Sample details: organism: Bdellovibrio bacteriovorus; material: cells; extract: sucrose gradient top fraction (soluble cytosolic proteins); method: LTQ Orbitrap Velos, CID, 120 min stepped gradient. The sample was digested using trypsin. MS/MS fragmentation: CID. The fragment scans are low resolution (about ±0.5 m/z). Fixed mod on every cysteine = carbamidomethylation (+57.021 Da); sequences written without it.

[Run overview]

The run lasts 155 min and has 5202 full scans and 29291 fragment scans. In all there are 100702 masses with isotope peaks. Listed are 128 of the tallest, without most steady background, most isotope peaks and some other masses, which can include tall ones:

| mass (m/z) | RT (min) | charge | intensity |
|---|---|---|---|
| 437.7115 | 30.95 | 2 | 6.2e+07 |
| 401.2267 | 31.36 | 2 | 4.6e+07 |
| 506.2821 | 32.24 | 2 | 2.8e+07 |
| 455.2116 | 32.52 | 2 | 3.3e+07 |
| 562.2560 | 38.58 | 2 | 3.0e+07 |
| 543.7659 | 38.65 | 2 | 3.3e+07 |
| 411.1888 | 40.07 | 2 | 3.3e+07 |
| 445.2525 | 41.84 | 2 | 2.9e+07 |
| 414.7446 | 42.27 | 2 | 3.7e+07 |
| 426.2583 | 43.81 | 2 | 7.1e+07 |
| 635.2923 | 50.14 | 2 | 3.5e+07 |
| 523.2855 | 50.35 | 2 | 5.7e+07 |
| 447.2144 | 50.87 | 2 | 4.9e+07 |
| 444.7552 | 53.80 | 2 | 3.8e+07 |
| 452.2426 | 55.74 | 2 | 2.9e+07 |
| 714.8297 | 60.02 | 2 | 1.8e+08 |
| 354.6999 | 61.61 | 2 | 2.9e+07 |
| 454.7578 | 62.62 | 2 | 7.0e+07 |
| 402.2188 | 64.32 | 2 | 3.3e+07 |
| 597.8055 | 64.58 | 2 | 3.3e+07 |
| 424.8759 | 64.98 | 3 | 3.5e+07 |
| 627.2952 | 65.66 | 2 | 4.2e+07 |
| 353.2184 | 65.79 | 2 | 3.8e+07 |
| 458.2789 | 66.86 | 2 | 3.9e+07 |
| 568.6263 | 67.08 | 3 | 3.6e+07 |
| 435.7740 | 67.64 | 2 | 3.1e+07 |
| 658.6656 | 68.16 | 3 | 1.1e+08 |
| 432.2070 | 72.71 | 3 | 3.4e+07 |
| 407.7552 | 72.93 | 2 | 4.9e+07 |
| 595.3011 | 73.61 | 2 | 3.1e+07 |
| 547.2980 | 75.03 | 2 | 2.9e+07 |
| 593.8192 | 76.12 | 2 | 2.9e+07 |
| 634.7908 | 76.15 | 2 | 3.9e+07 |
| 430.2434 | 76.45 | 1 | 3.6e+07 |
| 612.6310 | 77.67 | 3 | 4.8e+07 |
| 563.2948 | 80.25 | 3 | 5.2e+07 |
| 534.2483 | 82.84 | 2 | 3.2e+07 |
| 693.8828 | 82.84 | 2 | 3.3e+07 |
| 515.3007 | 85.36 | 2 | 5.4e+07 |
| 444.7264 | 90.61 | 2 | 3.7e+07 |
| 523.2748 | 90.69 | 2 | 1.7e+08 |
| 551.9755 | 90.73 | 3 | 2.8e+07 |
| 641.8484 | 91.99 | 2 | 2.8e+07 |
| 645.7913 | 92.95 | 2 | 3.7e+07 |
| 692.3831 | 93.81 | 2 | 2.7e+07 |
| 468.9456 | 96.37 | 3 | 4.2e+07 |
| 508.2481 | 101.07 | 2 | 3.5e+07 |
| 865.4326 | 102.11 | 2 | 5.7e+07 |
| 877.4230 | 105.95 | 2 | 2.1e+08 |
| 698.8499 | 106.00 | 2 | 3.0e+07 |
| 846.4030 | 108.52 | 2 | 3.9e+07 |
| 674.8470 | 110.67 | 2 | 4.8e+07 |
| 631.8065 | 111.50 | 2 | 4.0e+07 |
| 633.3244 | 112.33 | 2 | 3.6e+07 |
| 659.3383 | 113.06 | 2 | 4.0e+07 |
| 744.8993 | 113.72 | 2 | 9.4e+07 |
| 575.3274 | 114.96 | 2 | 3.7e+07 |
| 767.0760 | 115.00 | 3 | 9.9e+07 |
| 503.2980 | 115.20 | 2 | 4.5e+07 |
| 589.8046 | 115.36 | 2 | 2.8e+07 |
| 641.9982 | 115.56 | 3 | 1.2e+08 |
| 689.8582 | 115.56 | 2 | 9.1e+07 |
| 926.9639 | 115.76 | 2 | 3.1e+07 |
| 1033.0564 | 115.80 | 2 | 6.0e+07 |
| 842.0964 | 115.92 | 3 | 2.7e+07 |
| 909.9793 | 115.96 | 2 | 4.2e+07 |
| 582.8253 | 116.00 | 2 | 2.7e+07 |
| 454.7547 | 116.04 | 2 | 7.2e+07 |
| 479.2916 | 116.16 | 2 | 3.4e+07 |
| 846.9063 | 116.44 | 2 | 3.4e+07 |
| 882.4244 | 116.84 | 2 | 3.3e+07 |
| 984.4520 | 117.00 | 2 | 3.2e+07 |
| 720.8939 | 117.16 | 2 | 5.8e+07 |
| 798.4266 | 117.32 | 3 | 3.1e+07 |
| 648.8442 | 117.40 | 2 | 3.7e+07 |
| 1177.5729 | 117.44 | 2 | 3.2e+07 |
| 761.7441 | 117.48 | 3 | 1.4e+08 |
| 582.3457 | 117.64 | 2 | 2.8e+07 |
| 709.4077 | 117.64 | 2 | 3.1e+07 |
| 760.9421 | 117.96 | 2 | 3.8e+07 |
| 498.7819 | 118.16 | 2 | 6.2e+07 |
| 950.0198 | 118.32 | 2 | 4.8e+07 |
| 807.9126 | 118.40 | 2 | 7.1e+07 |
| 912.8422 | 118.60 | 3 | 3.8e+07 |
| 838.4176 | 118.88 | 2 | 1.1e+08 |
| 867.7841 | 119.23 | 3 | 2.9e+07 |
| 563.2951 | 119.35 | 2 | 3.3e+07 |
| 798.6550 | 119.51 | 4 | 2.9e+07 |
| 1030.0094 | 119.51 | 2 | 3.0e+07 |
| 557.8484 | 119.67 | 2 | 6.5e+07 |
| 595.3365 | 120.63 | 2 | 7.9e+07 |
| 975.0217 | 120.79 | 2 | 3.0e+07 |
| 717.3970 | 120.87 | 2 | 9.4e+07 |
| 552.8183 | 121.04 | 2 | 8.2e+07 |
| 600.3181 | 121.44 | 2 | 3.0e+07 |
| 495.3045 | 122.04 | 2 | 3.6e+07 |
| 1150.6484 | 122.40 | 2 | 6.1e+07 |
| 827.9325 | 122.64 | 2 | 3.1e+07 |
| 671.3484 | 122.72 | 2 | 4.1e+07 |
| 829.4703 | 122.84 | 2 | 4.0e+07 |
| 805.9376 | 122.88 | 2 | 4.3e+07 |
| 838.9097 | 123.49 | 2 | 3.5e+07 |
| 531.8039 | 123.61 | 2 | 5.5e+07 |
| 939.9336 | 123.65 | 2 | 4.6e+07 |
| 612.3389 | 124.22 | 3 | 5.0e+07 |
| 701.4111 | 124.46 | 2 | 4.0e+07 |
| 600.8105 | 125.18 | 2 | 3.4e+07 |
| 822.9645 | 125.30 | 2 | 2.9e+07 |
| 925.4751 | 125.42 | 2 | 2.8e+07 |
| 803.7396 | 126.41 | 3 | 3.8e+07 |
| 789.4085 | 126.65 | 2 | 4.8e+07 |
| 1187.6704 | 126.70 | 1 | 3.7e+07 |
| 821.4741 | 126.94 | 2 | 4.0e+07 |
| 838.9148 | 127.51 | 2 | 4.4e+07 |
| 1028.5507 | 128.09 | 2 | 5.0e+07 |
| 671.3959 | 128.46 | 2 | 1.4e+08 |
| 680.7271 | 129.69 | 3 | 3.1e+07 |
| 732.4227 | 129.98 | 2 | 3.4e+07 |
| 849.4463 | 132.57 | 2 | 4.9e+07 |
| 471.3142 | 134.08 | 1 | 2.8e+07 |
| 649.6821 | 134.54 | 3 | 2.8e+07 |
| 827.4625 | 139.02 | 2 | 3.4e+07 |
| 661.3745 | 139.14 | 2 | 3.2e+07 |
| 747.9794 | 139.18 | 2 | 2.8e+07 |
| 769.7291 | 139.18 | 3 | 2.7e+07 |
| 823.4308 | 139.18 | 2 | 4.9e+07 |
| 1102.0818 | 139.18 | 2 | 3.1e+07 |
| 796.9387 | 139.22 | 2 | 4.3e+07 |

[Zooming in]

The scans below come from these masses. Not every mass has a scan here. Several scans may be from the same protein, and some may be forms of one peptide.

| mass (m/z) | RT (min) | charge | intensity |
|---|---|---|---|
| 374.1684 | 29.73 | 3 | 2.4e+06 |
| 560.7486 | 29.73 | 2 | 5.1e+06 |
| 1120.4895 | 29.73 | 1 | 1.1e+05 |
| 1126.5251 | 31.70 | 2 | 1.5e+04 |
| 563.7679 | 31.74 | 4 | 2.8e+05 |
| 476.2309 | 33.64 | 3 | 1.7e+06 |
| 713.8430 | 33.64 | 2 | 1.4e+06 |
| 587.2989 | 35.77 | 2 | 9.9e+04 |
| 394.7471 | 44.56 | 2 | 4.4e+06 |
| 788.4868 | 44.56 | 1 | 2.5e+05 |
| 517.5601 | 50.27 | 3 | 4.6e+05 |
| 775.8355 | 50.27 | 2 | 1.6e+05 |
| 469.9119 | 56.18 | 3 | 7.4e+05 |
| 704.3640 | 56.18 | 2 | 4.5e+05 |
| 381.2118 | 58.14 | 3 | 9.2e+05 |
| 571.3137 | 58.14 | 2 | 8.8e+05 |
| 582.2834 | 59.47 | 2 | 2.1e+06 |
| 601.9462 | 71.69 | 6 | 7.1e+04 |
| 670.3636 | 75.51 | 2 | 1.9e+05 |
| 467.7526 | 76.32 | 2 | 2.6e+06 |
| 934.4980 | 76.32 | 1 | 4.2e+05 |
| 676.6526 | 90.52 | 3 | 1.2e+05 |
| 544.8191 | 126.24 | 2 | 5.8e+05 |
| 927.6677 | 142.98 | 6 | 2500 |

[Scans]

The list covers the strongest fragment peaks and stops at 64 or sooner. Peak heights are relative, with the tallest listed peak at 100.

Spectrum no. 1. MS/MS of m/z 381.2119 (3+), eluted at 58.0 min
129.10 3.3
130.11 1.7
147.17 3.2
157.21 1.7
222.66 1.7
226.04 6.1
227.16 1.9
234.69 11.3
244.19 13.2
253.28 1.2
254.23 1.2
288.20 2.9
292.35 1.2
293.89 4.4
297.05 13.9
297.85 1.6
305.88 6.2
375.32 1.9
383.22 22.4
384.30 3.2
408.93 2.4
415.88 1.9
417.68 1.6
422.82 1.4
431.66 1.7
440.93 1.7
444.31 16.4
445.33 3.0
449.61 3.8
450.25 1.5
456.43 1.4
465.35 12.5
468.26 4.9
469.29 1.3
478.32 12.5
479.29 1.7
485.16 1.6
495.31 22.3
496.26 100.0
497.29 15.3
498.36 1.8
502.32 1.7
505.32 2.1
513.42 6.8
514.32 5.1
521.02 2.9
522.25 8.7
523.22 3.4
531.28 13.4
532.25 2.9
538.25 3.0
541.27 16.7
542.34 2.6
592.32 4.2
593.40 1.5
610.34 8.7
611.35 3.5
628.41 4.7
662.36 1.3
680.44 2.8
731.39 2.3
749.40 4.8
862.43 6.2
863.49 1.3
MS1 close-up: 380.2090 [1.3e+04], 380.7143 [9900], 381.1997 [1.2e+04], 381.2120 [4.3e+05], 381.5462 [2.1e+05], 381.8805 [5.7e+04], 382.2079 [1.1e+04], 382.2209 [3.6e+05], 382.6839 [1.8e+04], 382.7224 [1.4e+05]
Top hit: EDRLPSSLPK
Assignment confidence: confident
Alternatives: none close
From: A rare lipoprotein A (rlpA, Q6MI39)
Annotated peaks: 496.26 b4-H2O+, 383.22 b3-H2O+, 444.31 y4+, 531.28 y5+, 244.19 y2+, 610.34 y6-H2O+, 628.41 y6+, 129.10 y1-H2O+, 384.30 b3-H2O+ 13C, 147.17 y1+, 445.33 y4+ 13C, 532.25 y5+ 13C, 680.44 b6-H2O+

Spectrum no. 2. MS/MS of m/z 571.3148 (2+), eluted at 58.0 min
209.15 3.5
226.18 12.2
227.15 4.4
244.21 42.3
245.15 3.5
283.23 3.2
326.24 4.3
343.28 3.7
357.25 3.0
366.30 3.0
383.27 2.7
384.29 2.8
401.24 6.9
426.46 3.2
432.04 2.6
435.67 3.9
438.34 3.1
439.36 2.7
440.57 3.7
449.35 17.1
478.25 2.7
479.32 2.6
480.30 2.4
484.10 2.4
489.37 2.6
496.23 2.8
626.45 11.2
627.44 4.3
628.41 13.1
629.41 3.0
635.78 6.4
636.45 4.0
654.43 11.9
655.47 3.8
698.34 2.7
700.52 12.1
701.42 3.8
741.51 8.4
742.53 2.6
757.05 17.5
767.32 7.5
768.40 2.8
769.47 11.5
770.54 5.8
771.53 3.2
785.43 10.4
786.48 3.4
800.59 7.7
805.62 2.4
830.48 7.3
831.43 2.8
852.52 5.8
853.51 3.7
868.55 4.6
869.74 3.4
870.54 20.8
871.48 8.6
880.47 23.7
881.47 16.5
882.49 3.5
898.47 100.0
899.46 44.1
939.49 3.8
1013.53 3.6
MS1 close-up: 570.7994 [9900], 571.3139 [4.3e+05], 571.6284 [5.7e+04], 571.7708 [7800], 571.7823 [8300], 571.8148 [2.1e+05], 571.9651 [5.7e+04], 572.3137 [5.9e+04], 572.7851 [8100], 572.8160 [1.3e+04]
Top hit: EDRLPSSLPK
Assignment confidence: confident
Alternatives: none close
From: A rare lipoprotein A (rlpA, Q6MI39)
Annotated peaks: 898.47 b8+, 899.46 b8+ 13C, 244.21 y2+, 880.47 b8-H2O+, 870.54 a8+, 449.35 y8++, 628.41 y6+, 226.18 y2-H2O+, 785.43 b7+, 741.51 y7+, 767.32 b7-H2O+, 401.24 b3+, 245.15 b2+, 786.48 b7+ 13C, 629.41 y6+ 13C, 357.25 y3+, 496.23 b4-H2O+, 698.34 b6+, 383.27 b3-H2O+, 742.53 y7+ 13C

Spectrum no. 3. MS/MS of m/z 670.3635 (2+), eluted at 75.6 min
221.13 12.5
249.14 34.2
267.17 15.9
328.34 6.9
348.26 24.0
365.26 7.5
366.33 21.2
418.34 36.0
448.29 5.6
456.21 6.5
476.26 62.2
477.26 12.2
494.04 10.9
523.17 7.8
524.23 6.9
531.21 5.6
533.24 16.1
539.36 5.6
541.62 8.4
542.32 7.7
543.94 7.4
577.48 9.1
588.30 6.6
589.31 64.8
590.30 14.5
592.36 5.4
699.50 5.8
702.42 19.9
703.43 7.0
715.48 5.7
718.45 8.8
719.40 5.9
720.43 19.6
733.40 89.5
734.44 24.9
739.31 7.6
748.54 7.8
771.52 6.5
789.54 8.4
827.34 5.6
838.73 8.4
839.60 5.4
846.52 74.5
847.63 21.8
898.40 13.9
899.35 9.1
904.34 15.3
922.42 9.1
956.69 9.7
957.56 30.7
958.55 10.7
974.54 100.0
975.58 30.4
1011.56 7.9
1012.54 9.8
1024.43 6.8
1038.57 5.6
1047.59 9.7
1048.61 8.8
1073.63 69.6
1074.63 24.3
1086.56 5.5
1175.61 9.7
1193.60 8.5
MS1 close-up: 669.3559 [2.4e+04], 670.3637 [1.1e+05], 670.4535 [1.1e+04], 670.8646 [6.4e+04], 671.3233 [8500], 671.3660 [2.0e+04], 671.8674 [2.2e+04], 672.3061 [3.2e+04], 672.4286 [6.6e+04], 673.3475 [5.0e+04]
Top hit: EHVQLLSDSLAK
Assignment confidence: confident
Alternatives: none close
From: Uncharacterized protein (Bd0885, Q6MPG9)
Annotated peaks: 974.54 y9+, 733.40 y7+, 846.52 y8+, 1073.63 y10+, 589.31 b5-H2O+, 476.26 b4-H2O+, 418.34 y4+, 249.14 b2-H2O+, 957.56 y9-NH3+, 975.58 y9+ 13C, 734.44 y7+ 13C, 1074.63 y10+ 13C, 348.26 b3-H2O+, 847.63 y8+ 13C, 366.33 b3+, 702.42 b6-H2O+, 720.43 b6+, 533.24 y5+, 267.17 b2+, 958.55 y9-NH3+ 13C, 1175.61 b11-H2O+, 922.42 b8+, 1193.60 b11+, 715.48 y7-H2O+

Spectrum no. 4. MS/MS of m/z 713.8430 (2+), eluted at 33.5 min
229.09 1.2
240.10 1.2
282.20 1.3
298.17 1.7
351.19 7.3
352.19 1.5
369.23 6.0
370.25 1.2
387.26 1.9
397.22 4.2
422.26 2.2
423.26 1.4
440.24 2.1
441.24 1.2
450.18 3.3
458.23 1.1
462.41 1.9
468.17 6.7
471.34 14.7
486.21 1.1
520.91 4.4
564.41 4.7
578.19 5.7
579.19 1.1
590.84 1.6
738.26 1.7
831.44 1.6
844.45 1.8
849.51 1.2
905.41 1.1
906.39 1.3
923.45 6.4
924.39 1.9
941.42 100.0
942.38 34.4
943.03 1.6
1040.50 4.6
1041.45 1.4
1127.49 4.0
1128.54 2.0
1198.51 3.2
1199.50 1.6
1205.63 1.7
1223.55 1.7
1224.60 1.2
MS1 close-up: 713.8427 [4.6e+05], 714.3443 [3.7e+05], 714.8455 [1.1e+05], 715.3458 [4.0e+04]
Top hit: EVASVPEHGTSEGK
Assignment confidence: confident
Alternatives: none close
From: A rare lipoprotein A (rlpA, Q6MI39)
Annotated peaks: 941.42 y9+, 942.38 y9+ 13C, 471.34 y9++, 468.17 b5-H2O+, 923.45 y9-H2O+, 369.23 b4-H2O+, 578.19 y6+, 564.41 y11++, 1040.50 y10+, 520.91 y10++, 1127.49 y11+, 1198.51 y12+, 1128.54 y11+ 13C, 1199.50 y12+ 13C, 1041.45 y10+ 13C, 370.25 b4-H2O+ 13C, 579.19 y6+ 13C

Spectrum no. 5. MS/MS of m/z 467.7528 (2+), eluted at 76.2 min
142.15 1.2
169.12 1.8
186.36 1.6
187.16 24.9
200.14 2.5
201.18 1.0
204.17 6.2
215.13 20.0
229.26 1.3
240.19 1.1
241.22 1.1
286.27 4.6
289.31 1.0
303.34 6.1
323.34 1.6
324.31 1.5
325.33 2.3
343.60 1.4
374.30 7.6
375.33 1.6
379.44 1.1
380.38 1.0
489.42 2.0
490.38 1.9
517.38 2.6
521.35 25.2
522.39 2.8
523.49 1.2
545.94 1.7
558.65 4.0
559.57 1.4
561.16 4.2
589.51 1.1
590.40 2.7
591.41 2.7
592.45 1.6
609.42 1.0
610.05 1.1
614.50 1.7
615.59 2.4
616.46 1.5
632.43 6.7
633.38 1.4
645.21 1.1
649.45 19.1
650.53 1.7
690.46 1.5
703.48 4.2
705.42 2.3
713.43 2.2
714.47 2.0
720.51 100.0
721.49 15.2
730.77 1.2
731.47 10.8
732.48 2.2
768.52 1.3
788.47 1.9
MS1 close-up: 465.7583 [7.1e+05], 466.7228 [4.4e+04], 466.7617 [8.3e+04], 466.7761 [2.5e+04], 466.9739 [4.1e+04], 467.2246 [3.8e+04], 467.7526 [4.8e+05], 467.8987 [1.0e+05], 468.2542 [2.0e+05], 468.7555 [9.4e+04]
Top hit: DVAQFAVGK
Assignment confidence: confident
Alternatives: none close
From: A rare lipoprotein A (rlpA, Q6MI39)
Annotated peaks: 720.51 y7+, 521.35 y5+, 187.16 a2+ or y2-NH3+, 215.13 b2+, 649.45 y6+, 721.49 y7+ 13C, 731.47 b7+, 374.30 y4+, 204.17 y2+, 303.34 y3+, 522.39 y5+ 13C, 325.33 y6++, 713.43 b7-H2O+, 732.48 b7+ 13C, 650.53 y6+ 13C, 375.33 y4+ 13C

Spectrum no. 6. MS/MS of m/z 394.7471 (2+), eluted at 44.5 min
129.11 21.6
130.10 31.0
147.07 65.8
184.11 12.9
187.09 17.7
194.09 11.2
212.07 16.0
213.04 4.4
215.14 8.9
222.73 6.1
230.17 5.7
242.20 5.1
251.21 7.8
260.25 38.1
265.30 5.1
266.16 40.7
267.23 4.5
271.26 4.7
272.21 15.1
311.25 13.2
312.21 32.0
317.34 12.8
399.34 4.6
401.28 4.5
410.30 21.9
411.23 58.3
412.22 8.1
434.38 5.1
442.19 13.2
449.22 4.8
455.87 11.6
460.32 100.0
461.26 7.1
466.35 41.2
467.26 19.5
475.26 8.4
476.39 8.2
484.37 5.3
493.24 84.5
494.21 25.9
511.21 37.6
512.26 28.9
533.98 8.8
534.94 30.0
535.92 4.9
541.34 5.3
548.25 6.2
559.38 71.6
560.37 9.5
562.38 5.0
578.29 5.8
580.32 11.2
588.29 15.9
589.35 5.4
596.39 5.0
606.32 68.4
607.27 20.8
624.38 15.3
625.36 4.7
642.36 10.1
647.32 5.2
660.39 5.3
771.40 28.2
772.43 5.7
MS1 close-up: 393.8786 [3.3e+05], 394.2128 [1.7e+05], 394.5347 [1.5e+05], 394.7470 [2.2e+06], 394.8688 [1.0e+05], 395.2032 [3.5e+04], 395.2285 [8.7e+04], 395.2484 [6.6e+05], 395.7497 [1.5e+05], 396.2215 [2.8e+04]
Top hit: QTVVTIK
Assignment confidence: confident
Alternatives: none close
From: Translation initiation factor IF-3 (infC, Q6MMK9)
Annotated peaks: 460.32 y4+, 559.38 y5+, 147.07 y1+, 260.25 y2+, 511.21 b5-H2O+, 312.21 b3-NH3+, 410.30 b4-H2O+, 129.11 y1-H2O+, 212.07 b2-H2O+, 624.38 b6-H2O+, 311.25 b3-H2O+, 642.36 b6+, 560.37 y5+ 13C, 461.26 y4+ 13C, 230.17 b2+, 660.39 y6+, 541.34 y5-H2O+, 242.20 y2-H2O+

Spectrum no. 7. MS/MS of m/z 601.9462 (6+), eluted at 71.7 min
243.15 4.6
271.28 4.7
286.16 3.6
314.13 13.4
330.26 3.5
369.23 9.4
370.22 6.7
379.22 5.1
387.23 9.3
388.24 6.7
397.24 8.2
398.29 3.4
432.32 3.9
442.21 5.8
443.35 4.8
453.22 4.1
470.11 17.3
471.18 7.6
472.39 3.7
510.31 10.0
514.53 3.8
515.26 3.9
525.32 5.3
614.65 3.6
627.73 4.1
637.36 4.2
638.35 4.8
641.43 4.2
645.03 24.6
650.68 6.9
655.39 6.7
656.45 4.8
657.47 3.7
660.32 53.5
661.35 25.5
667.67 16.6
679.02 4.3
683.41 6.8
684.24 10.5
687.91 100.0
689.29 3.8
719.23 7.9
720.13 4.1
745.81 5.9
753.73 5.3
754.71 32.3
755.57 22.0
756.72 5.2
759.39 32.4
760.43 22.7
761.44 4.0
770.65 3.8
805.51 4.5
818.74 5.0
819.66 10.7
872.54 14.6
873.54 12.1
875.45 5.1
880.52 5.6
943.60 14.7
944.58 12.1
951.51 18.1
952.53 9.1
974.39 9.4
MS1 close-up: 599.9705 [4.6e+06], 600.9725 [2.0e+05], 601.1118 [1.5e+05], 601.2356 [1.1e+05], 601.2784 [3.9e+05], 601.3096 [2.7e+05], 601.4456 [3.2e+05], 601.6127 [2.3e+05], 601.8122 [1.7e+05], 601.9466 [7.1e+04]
Top hit: no reliable match

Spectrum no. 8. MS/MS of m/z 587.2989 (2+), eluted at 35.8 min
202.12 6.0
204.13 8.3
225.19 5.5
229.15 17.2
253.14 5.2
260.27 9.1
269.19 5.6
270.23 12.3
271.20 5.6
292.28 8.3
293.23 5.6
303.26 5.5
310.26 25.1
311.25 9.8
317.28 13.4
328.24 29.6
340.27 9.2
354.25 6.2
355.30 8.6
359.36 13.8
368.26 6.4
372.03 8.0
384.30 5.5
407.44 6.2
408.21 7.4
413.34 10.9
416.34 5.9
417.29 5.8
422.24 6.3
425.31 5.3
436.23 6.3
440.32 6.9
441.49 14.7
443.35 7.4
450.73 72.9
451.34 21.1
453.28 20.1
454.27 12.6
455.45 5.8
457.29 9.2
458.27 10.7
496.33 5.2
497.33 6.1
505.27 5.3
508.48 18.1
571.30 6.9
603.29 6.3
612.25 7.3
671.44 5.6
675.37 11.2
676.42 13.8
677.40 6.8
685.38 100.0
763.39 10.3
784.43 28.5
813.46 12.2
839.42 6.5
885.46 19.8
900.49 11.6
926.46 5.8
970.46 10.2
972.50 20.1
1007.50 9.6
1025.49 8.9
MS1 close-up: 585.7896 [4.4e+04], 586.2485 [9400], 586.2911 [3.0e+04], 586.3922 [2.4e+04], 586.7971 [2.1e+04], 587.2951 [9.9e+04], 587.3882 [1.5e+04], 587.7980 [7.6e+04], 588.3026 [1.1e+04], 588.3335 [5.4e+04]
Top hit: SNSTVNPGNVGK
Assignment confidence: fairly confident
Alternatives: none close
From: Putative signal peptide protein (Bd2809, Q6MJG8)
Annotated peaks: 685.38 y7+, 784.43 y8+, 972.50 y10+, 885.46 y9+, 970.46 b10+, 457.29 y5-NH3+, 204.13 y2+, 443.35 y9++, 571.30 y6+, 603.29 b6+, 202.12 b2+, 417.29 y4+, 303.26 y3+

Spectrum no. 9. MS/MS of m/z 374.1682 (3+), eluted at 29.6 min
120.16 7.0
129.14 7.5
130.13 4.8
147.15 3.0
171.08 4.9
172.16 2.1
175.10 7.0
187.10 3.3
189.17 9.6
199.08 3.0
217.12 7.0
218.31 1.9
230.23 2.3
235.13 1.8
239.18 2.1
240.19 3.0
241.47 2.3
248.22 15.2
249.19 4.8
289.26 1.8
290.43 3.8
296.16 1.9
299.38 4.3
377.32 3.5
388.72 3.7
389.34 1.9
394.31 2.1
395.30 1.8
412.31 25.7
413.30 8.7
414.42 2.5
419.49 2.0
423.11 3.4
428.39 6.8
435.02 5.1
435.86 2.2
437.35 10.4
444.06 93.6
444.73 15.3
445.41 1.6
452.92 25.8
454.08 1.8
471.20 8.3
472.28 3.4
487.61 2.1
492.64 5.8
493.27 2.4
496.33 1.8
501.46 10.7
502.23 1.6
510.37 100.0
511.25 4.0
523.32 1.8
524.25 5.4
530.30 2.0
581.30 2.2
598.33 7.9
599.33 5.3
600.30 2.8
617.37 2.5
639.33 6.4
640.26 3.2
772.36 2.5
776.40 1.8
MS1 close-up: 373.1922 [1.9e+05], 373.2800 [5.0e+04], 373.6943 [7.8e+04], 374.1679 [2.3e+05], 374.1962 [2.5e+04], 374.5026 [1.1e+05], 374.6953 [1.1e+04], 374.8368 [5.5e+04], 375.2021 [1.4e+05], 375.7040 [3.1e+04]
Top hit: TDQHDFETK
Assignment confidence: confident
Alternatives: none close
From: Translation initiation factor IF-3 (infC, Q6MMK9)
Annotated peaks: 510.37 y8++, 452.92 y7++, 248.22 y2+, 501.46 y8-H2O++, 437.35 b7++, 189.17 a2+ or y3++, 129.14 y1-H2O+, 120.16 F immonium, 217.12 b2+, 639.33 y5+, 524.25 y4+, 388.72 y6++, 377.32 y3+, 640.26 y5+ 13C, 147.15 y1+, 199.08 b2-H2O+, 776.40 y6+

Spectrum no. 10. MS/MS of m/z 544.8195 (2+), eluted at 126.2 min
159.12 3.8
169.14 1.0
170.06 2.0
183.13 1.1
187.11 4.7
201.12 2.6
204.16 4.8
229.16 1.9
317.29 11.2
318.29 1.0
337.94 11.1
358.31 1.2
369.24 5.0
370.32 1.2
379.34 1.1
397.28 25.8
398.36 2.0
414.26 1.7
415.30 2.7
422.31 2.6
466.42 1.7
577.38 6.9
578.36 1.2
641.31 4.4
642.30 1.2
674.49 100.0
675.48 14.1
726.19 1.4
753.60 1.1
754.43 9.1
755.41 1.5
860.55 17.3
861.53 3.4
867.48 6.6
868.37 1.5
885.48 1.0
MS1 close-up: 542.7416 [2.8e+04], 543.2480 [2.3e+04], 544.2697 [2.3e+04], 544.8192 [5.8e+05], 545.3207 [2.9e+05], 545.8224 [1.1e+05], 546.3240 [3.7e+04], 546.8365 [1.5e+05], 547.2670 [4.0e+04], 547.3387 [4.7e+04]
Top hit: no peptide assigned

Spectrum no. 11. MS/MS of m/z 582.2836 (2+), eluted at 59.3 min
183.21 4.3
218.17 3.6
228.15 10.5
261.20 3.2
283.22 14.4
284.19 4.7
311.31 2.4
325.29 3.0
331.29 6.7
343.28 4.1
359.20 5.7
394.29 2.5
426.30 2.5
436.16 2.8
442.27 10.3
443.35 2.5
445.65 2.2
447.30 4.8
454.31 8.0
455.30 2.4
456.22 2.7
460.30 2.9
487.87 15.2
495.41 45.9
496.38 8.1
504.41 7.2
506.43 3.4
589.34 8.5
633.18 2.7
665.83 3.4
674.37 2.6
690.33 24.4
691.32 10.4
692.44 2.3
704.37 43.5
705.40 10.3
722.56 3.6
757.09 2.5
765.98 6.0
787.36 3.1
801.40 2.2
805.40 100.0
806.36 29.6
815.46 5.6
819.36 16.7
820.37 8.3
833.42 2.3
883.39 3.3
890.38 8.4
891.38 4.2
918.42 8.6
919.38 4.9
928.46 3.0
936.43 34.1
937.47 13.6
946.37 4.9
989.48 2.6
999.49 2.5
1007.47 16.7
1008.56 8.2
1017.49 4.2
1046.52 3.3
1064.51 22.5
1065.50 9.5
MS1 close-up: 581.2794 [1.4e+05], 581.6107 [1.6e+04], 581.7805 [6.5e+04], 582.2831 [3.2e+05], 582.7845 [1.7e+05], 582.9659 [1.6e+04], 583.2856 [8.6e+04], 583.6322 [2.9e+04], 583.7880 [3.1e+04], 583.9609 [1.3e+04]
Top hit: VGAMTDEEIAK
Assignment confidence: confident
Alternatives: none close
From: A rare lipoprotein A (rlpA, Q6MI39)
Annotated peaks: 805.40 y7+, 495.41 y9-H2O++, 704.37 y6+, 936.43 y8+, 806.36 y7+ 13C, 1064.51 y10+, 1007.47 y9+, 937.47 y8+ 13C, 228.15 b3+, 705.40 y6+ 13C, 442.27 b5-H2O+ or y4-H2O+, 1065.50 y10+ 13C, 918.42 y8-H2O+ or a9+, 589.34 y5+, 1008.56 y9+ 13C, 504.41 y9++, 359.20 b4+, 946.37 b9+, 1017.49 b10+, 218.17 y2+, 1046.52 y10-H2O+, 787.36 y7-H2O+, 928.46 b9-H2O+, 999.49 b10-H2O+, 833.42 b8+

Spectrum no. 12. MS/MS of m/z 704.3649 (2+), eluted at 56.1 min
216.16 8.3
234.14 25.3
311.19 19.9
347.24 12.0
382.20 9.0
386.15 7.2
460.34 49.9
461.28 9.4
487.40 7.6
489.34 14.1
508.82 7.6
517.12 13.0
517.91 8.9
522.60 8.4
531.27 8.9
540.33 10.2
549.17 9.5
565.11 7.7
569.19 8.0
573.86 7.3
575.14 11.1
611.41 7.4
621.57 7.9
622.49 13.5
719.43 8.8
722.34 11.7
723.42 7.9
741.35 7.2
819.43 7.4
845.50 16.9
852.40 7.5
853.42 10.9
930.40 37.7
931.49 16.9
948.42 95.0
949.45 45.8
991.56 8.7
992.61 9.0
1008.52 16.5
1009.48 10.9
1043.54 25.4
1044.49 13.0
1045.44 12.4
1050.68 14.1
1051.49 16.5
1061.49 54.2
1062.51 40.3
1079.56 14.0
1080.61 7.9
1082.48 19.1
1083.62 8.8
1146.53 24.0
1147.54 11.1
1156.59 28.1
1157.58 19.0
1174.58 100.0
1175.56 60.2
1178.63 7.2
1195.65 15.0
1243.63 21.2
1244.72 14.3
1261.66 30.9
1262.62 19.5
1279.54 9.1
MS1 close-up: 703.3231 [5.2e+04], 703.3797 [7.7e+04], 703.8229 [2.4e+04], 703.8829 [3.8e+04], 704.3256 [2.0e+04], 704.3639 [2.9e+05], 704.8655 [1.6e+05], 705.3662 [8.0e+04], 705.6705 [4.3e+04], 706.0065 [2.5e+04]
Top hit: EAQAYRNDLLSK
Assignment confidence: confident
Alternatives: none close
From: A rare lipoprotein A (rlpA, Q6MI39)
Annotated peaks: 1174.58 b10+, 948.42 b8+, 1175.56 b10+ 13C, 1061.49 b9+, 460.34 y4+, 949.45 b8+ 13C, 1062.51 b9+ 13C, 930.40 b8-H2O+, 1261.66 b11+, 1156.59 b10-H2O+, 1043.54 b9-H2O+, 234.14 y2+, 1243.63 b11-H2O+, 311.19 b3-H2O+, 1262.62 b11+ 13C, 931.49 b8-H2O+ 13C, 845.50 y7+, 1008.52 y8+, 1244.72 b11-H2O+ 13C, 1079.56 y9+, 347.24 y3+, 1009.48 y8+ 13C, 540.33 y9++, 461.28 y4+ 13C, 382.20 b4-H2O+, 531.27 b9++ or y9-H2O++, 719.43 b6+, 991.56 y8-NH3+, 216.16 y2-H2O+, 1080.61 y9+ 13C

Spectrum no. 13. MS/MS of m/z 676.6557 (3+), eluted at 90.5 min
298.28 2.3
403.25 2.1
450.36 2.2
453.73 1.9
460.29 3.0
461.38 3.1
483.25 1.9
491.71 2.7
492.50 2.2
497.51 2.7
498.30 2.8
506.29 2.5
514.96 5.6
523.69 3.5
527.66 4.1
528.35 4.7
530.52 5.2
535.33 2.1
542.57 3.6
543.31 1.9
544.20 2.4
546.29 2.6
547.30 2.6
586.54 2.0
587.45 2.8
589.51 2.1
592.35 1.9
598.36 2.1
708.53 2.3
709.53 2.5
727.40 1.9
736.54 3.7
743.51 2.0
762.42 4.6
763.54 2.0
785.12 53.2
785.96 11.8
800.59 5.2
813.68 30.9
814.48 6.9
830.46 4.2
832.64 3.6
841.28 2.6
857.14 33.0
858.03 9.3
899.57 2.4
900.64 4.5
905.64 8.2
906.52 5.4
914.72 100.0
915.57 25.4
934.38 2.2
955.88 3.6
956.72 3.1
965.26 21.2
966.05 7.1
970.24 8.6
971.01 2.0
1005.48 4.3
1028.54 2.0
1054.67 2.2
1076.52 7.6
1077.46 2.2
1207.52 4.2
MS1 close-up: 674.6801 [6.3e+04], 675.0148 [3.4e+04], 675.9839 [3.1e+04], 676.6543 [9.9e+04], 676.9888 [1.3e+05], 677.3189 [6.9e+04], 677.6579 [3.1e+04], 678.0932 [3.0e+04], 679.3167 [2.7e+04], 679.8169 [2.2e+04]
Top hit: VTDSGPGISADEHGMIWQK
Assignment confidence: confident
Alternatives: none close
From: histidine kinase (ragB, Q6MHZ1)
Annotated peaks: 914.72 y17++, 785.12 y14++, 857.14 y16++, 813.68 y15++, 965.26 y18++, 905.64 y17-H2O++, 762.42 y6+, 736.54 y13++, 461.38 y3+, 460.29 b5+, 899.57 y7+, 403.25 b4+, 1028.54 y8+, 763.54 y6+ 13C, 727.40 b8+

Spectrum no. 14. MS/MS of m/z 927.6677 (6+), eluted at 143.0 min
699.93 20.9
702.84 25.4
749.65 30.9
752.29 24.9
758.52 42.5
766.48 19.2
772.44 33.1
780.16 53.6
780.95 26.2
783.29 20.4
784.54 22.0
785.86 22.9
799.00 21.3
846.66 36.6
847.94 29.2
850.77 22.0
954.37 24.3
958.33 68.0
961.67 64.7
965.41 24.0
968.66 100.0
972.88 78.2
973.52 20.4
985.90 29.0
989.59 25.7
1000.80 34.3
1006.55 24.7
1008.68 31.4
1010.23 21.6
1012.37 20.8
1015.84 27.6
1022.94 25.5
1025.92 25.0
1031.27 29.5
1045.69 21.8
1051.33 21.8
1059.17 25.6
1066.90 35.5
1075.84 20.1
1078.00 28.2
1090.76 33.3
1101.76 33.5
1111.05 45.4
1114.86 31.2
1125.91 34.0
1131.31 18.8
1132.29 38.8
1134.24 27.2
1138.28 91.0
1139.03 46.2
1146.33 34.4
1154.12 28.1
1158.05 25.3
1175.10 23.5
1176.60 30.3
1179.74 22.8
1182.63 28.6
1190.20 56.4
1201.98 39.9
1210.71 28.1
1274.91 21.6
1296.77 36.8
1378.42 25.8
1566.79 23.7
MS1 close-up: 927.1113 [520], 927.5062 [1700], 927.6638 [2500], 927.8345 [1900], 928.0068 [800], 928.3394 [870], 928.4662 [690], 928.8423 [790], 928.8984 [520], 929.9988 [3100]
Top hit: no reliable match

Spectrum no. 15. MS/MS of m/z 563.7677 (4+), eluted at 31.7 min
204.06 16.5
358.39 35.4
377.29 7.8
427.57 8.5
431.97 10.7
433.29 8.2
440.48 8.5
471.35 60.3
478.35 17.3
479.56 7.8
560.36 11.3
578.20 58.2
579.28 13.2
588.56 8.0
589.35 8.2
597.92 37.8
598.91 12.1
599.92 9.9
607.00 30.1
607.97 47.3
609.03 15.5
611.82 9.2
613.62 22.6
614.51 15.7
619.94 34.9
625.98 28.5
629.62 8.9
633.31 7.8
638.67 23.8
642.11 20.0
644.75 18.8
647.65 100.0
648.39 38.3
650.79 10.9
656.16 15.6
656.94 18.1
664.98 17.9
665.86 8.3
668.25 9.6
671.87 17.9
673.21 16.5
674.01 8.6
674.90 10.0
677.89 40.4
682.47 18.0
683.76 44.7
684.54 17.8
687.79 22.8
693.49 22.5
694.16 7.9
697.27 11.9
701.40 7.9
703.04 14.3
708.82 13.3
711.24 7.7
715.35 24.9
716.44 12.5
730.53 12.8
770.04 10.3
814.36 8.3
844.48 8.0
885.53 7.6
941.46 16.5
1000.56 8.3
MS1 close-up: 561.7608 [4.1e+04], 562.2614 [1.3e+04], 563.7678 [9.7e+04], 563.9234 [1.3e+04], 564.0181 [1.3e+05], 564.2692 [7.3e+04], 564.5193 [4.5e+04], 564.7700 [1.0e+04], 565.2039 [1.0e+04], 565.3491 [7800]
Compared with scan 4, the neutral mass is about 825.37 Da heavier. Recurring here: that scan's y6+, y9+ and y9++.
Top hit: SSHTQEREVASVPEHGTSEGK
Assignment confidence: confident
Alternatives: none close
From: A rare lipoprotein A (rlpA, Q6MI39)
Annotated peaks: 647.65 y18+++ or b12-H2O++, 471.35 y9++, 578.20 y6+, 683.76 b19+++, 597.92 b11-H2O++, 358.39 y7++, 607.00 b11++, 715.35 y7+, 693.49 y19+++, 478.35 b8++, 204.06 y2+, 941.46 y9+, 579.28 y6+ 13C, 716.44 y7+ 13C, 560.36 y6-H2O+, 844.48 y8+

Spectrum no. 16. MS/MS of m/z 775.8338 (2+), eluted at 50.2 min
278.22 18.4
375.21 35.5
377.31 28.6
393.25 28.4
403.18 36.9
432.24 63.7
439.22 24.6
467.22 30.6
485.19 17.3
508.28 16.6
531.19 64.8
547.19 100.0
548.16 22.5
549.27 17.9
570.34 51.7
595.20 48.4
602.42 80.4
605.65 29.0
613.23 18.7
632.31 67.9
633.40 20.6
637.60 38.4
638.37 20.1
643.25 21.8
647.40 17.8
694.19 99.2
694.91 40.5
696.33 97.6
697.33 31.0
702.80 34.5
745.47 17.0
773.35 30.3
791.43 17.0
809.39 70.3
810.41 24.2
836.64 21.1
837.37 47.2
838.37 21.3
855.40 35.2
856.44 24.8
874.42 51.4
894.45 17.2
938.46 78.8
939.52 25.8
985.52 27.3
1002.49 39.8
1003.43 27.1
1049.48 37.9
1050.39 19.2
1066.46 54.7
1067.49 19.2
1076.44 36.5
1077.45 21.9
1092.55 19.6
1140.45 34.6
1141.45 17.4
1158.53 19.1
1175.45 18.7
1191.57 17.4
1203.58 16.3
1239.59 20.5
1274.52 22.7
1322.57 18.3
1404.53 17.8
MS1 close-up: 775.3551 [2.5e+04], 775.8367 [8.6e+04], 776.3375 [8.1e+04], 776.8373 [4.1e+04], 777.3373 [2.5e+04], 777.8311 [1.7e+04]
Top hit: EM(+15.99)AHQELGMDVM(+15.99)K
Assignment confidence: confident
Alternatives: none close
From: Translation initiation factor IF-3 (infC, Q6MMK9)
Annotated peaks: 696.33 y6+, 602.42 y10++, 938.46 y8+, 809.39 y7+, 1066.46 y9+, 595.20 b5-H2O+, 837.37 b7-H2O+, 375.21 y3-H2O+, 855.40 b7+, 1140.45 b10-H2O+, 697.33 y6+ 13C, 467.22 b4-H2O+, 393.25 y3+, 939.52 y8+ 13C, 856.44 b7+ 13C, 810.41 y7+ 13C, 1274.52 y11+, 1239.59 b11-H2O+, 1067.49 y9+ 13C, 1158.53 b10+, 613.23 b5+, 1404.53 b12+, 485.19 b4+, 894.45 b8-H2O+, 791.43 y7-H2O+, 508.28 y4+, 1203.58 y10+

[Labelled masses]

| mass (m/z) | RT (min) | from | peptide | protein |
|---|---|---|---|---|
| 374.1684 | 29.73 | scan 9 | TDQHDFETK | infC |
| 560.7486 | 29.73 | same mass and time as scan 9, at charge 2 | TDQHDFETK | infC |
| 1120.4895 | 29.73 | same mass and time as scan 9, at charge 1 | TDQHDFETK | infC |
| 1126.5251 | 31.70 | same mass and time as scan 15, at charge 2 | SSHTQEREVASVPEHGTSEGK | rlpA |
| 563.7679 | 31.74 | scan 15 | SSHTQEREVASVPEHGTSEGK | rlpA |
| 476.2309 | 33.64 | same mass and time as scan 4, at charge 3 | EVASVPEHGTSEGK | rlpA |
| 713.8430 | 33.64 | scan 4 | EVASVPEHGTSEGK | rlpA |
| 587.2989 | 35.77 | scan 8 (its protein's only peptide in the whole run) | SNSTVNPGNVGK | Putative signal peptide protein (Q6MJG8) (rests on one peptide) |
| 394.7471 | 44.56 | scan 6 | QTVVTIK | infC |
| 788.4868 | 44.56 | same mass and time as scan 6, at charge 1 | QTVVTIK | infC |
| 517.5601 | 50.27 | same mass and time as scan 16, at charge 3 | EM(+15.99)AHQELGMDVM(+15.99)K | infC |
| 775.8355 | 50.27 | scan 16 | EM(+15.99)AHQELGMDVM(+15.99)K | infC |
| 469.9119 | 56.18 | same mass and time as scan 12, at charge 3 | EAQAYRNDLLSK | rlpA |
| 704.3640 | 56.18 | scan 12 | EAQAYRNDLLSK | rlpA |
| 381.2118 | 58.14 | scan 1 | EDRLPSSLPK | rlpA |
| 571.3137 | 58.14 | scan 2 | EDRLPSSLPK | rlpA |
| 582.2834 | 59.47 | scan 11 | VGAMTDEEIAK | rlpA |
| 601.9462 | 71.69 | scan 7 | no label | - |
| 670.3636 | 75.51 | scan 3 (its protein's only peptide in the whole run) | EHVQLLSDSLAK | Uncharacterized protein (Q6MPG9) (rests on one peptide) |
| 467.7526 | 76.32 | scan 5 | DVAQFAVGK | rlpA |
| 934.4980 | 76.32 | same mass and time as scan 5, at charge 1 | DVAQFAVGK | rlpA |
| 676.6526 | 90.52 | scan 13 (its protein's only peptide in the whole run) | VTDSGPGISADEHGMIWQK | ragB (rests on one peptide) |
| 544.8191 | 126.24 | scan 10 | no label | - |
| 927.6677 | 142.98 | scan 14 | no label | - |

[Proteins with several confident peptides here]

- Scans 1, 2, 4, 5, 11, 12 and 15: 6 peptides of A rare lipoprotein A (rlpA, Q6MI39). These scans cover residues 52-83, 179-197 and 250-261 of its 274 residues.
- Scans 6, 9 and 16: 3 peptides of Translation initiation factor IF-3 (infC, Q6MMK9). These scans cover residues 56-62, 70-78 and 102-114 of its 178 residues.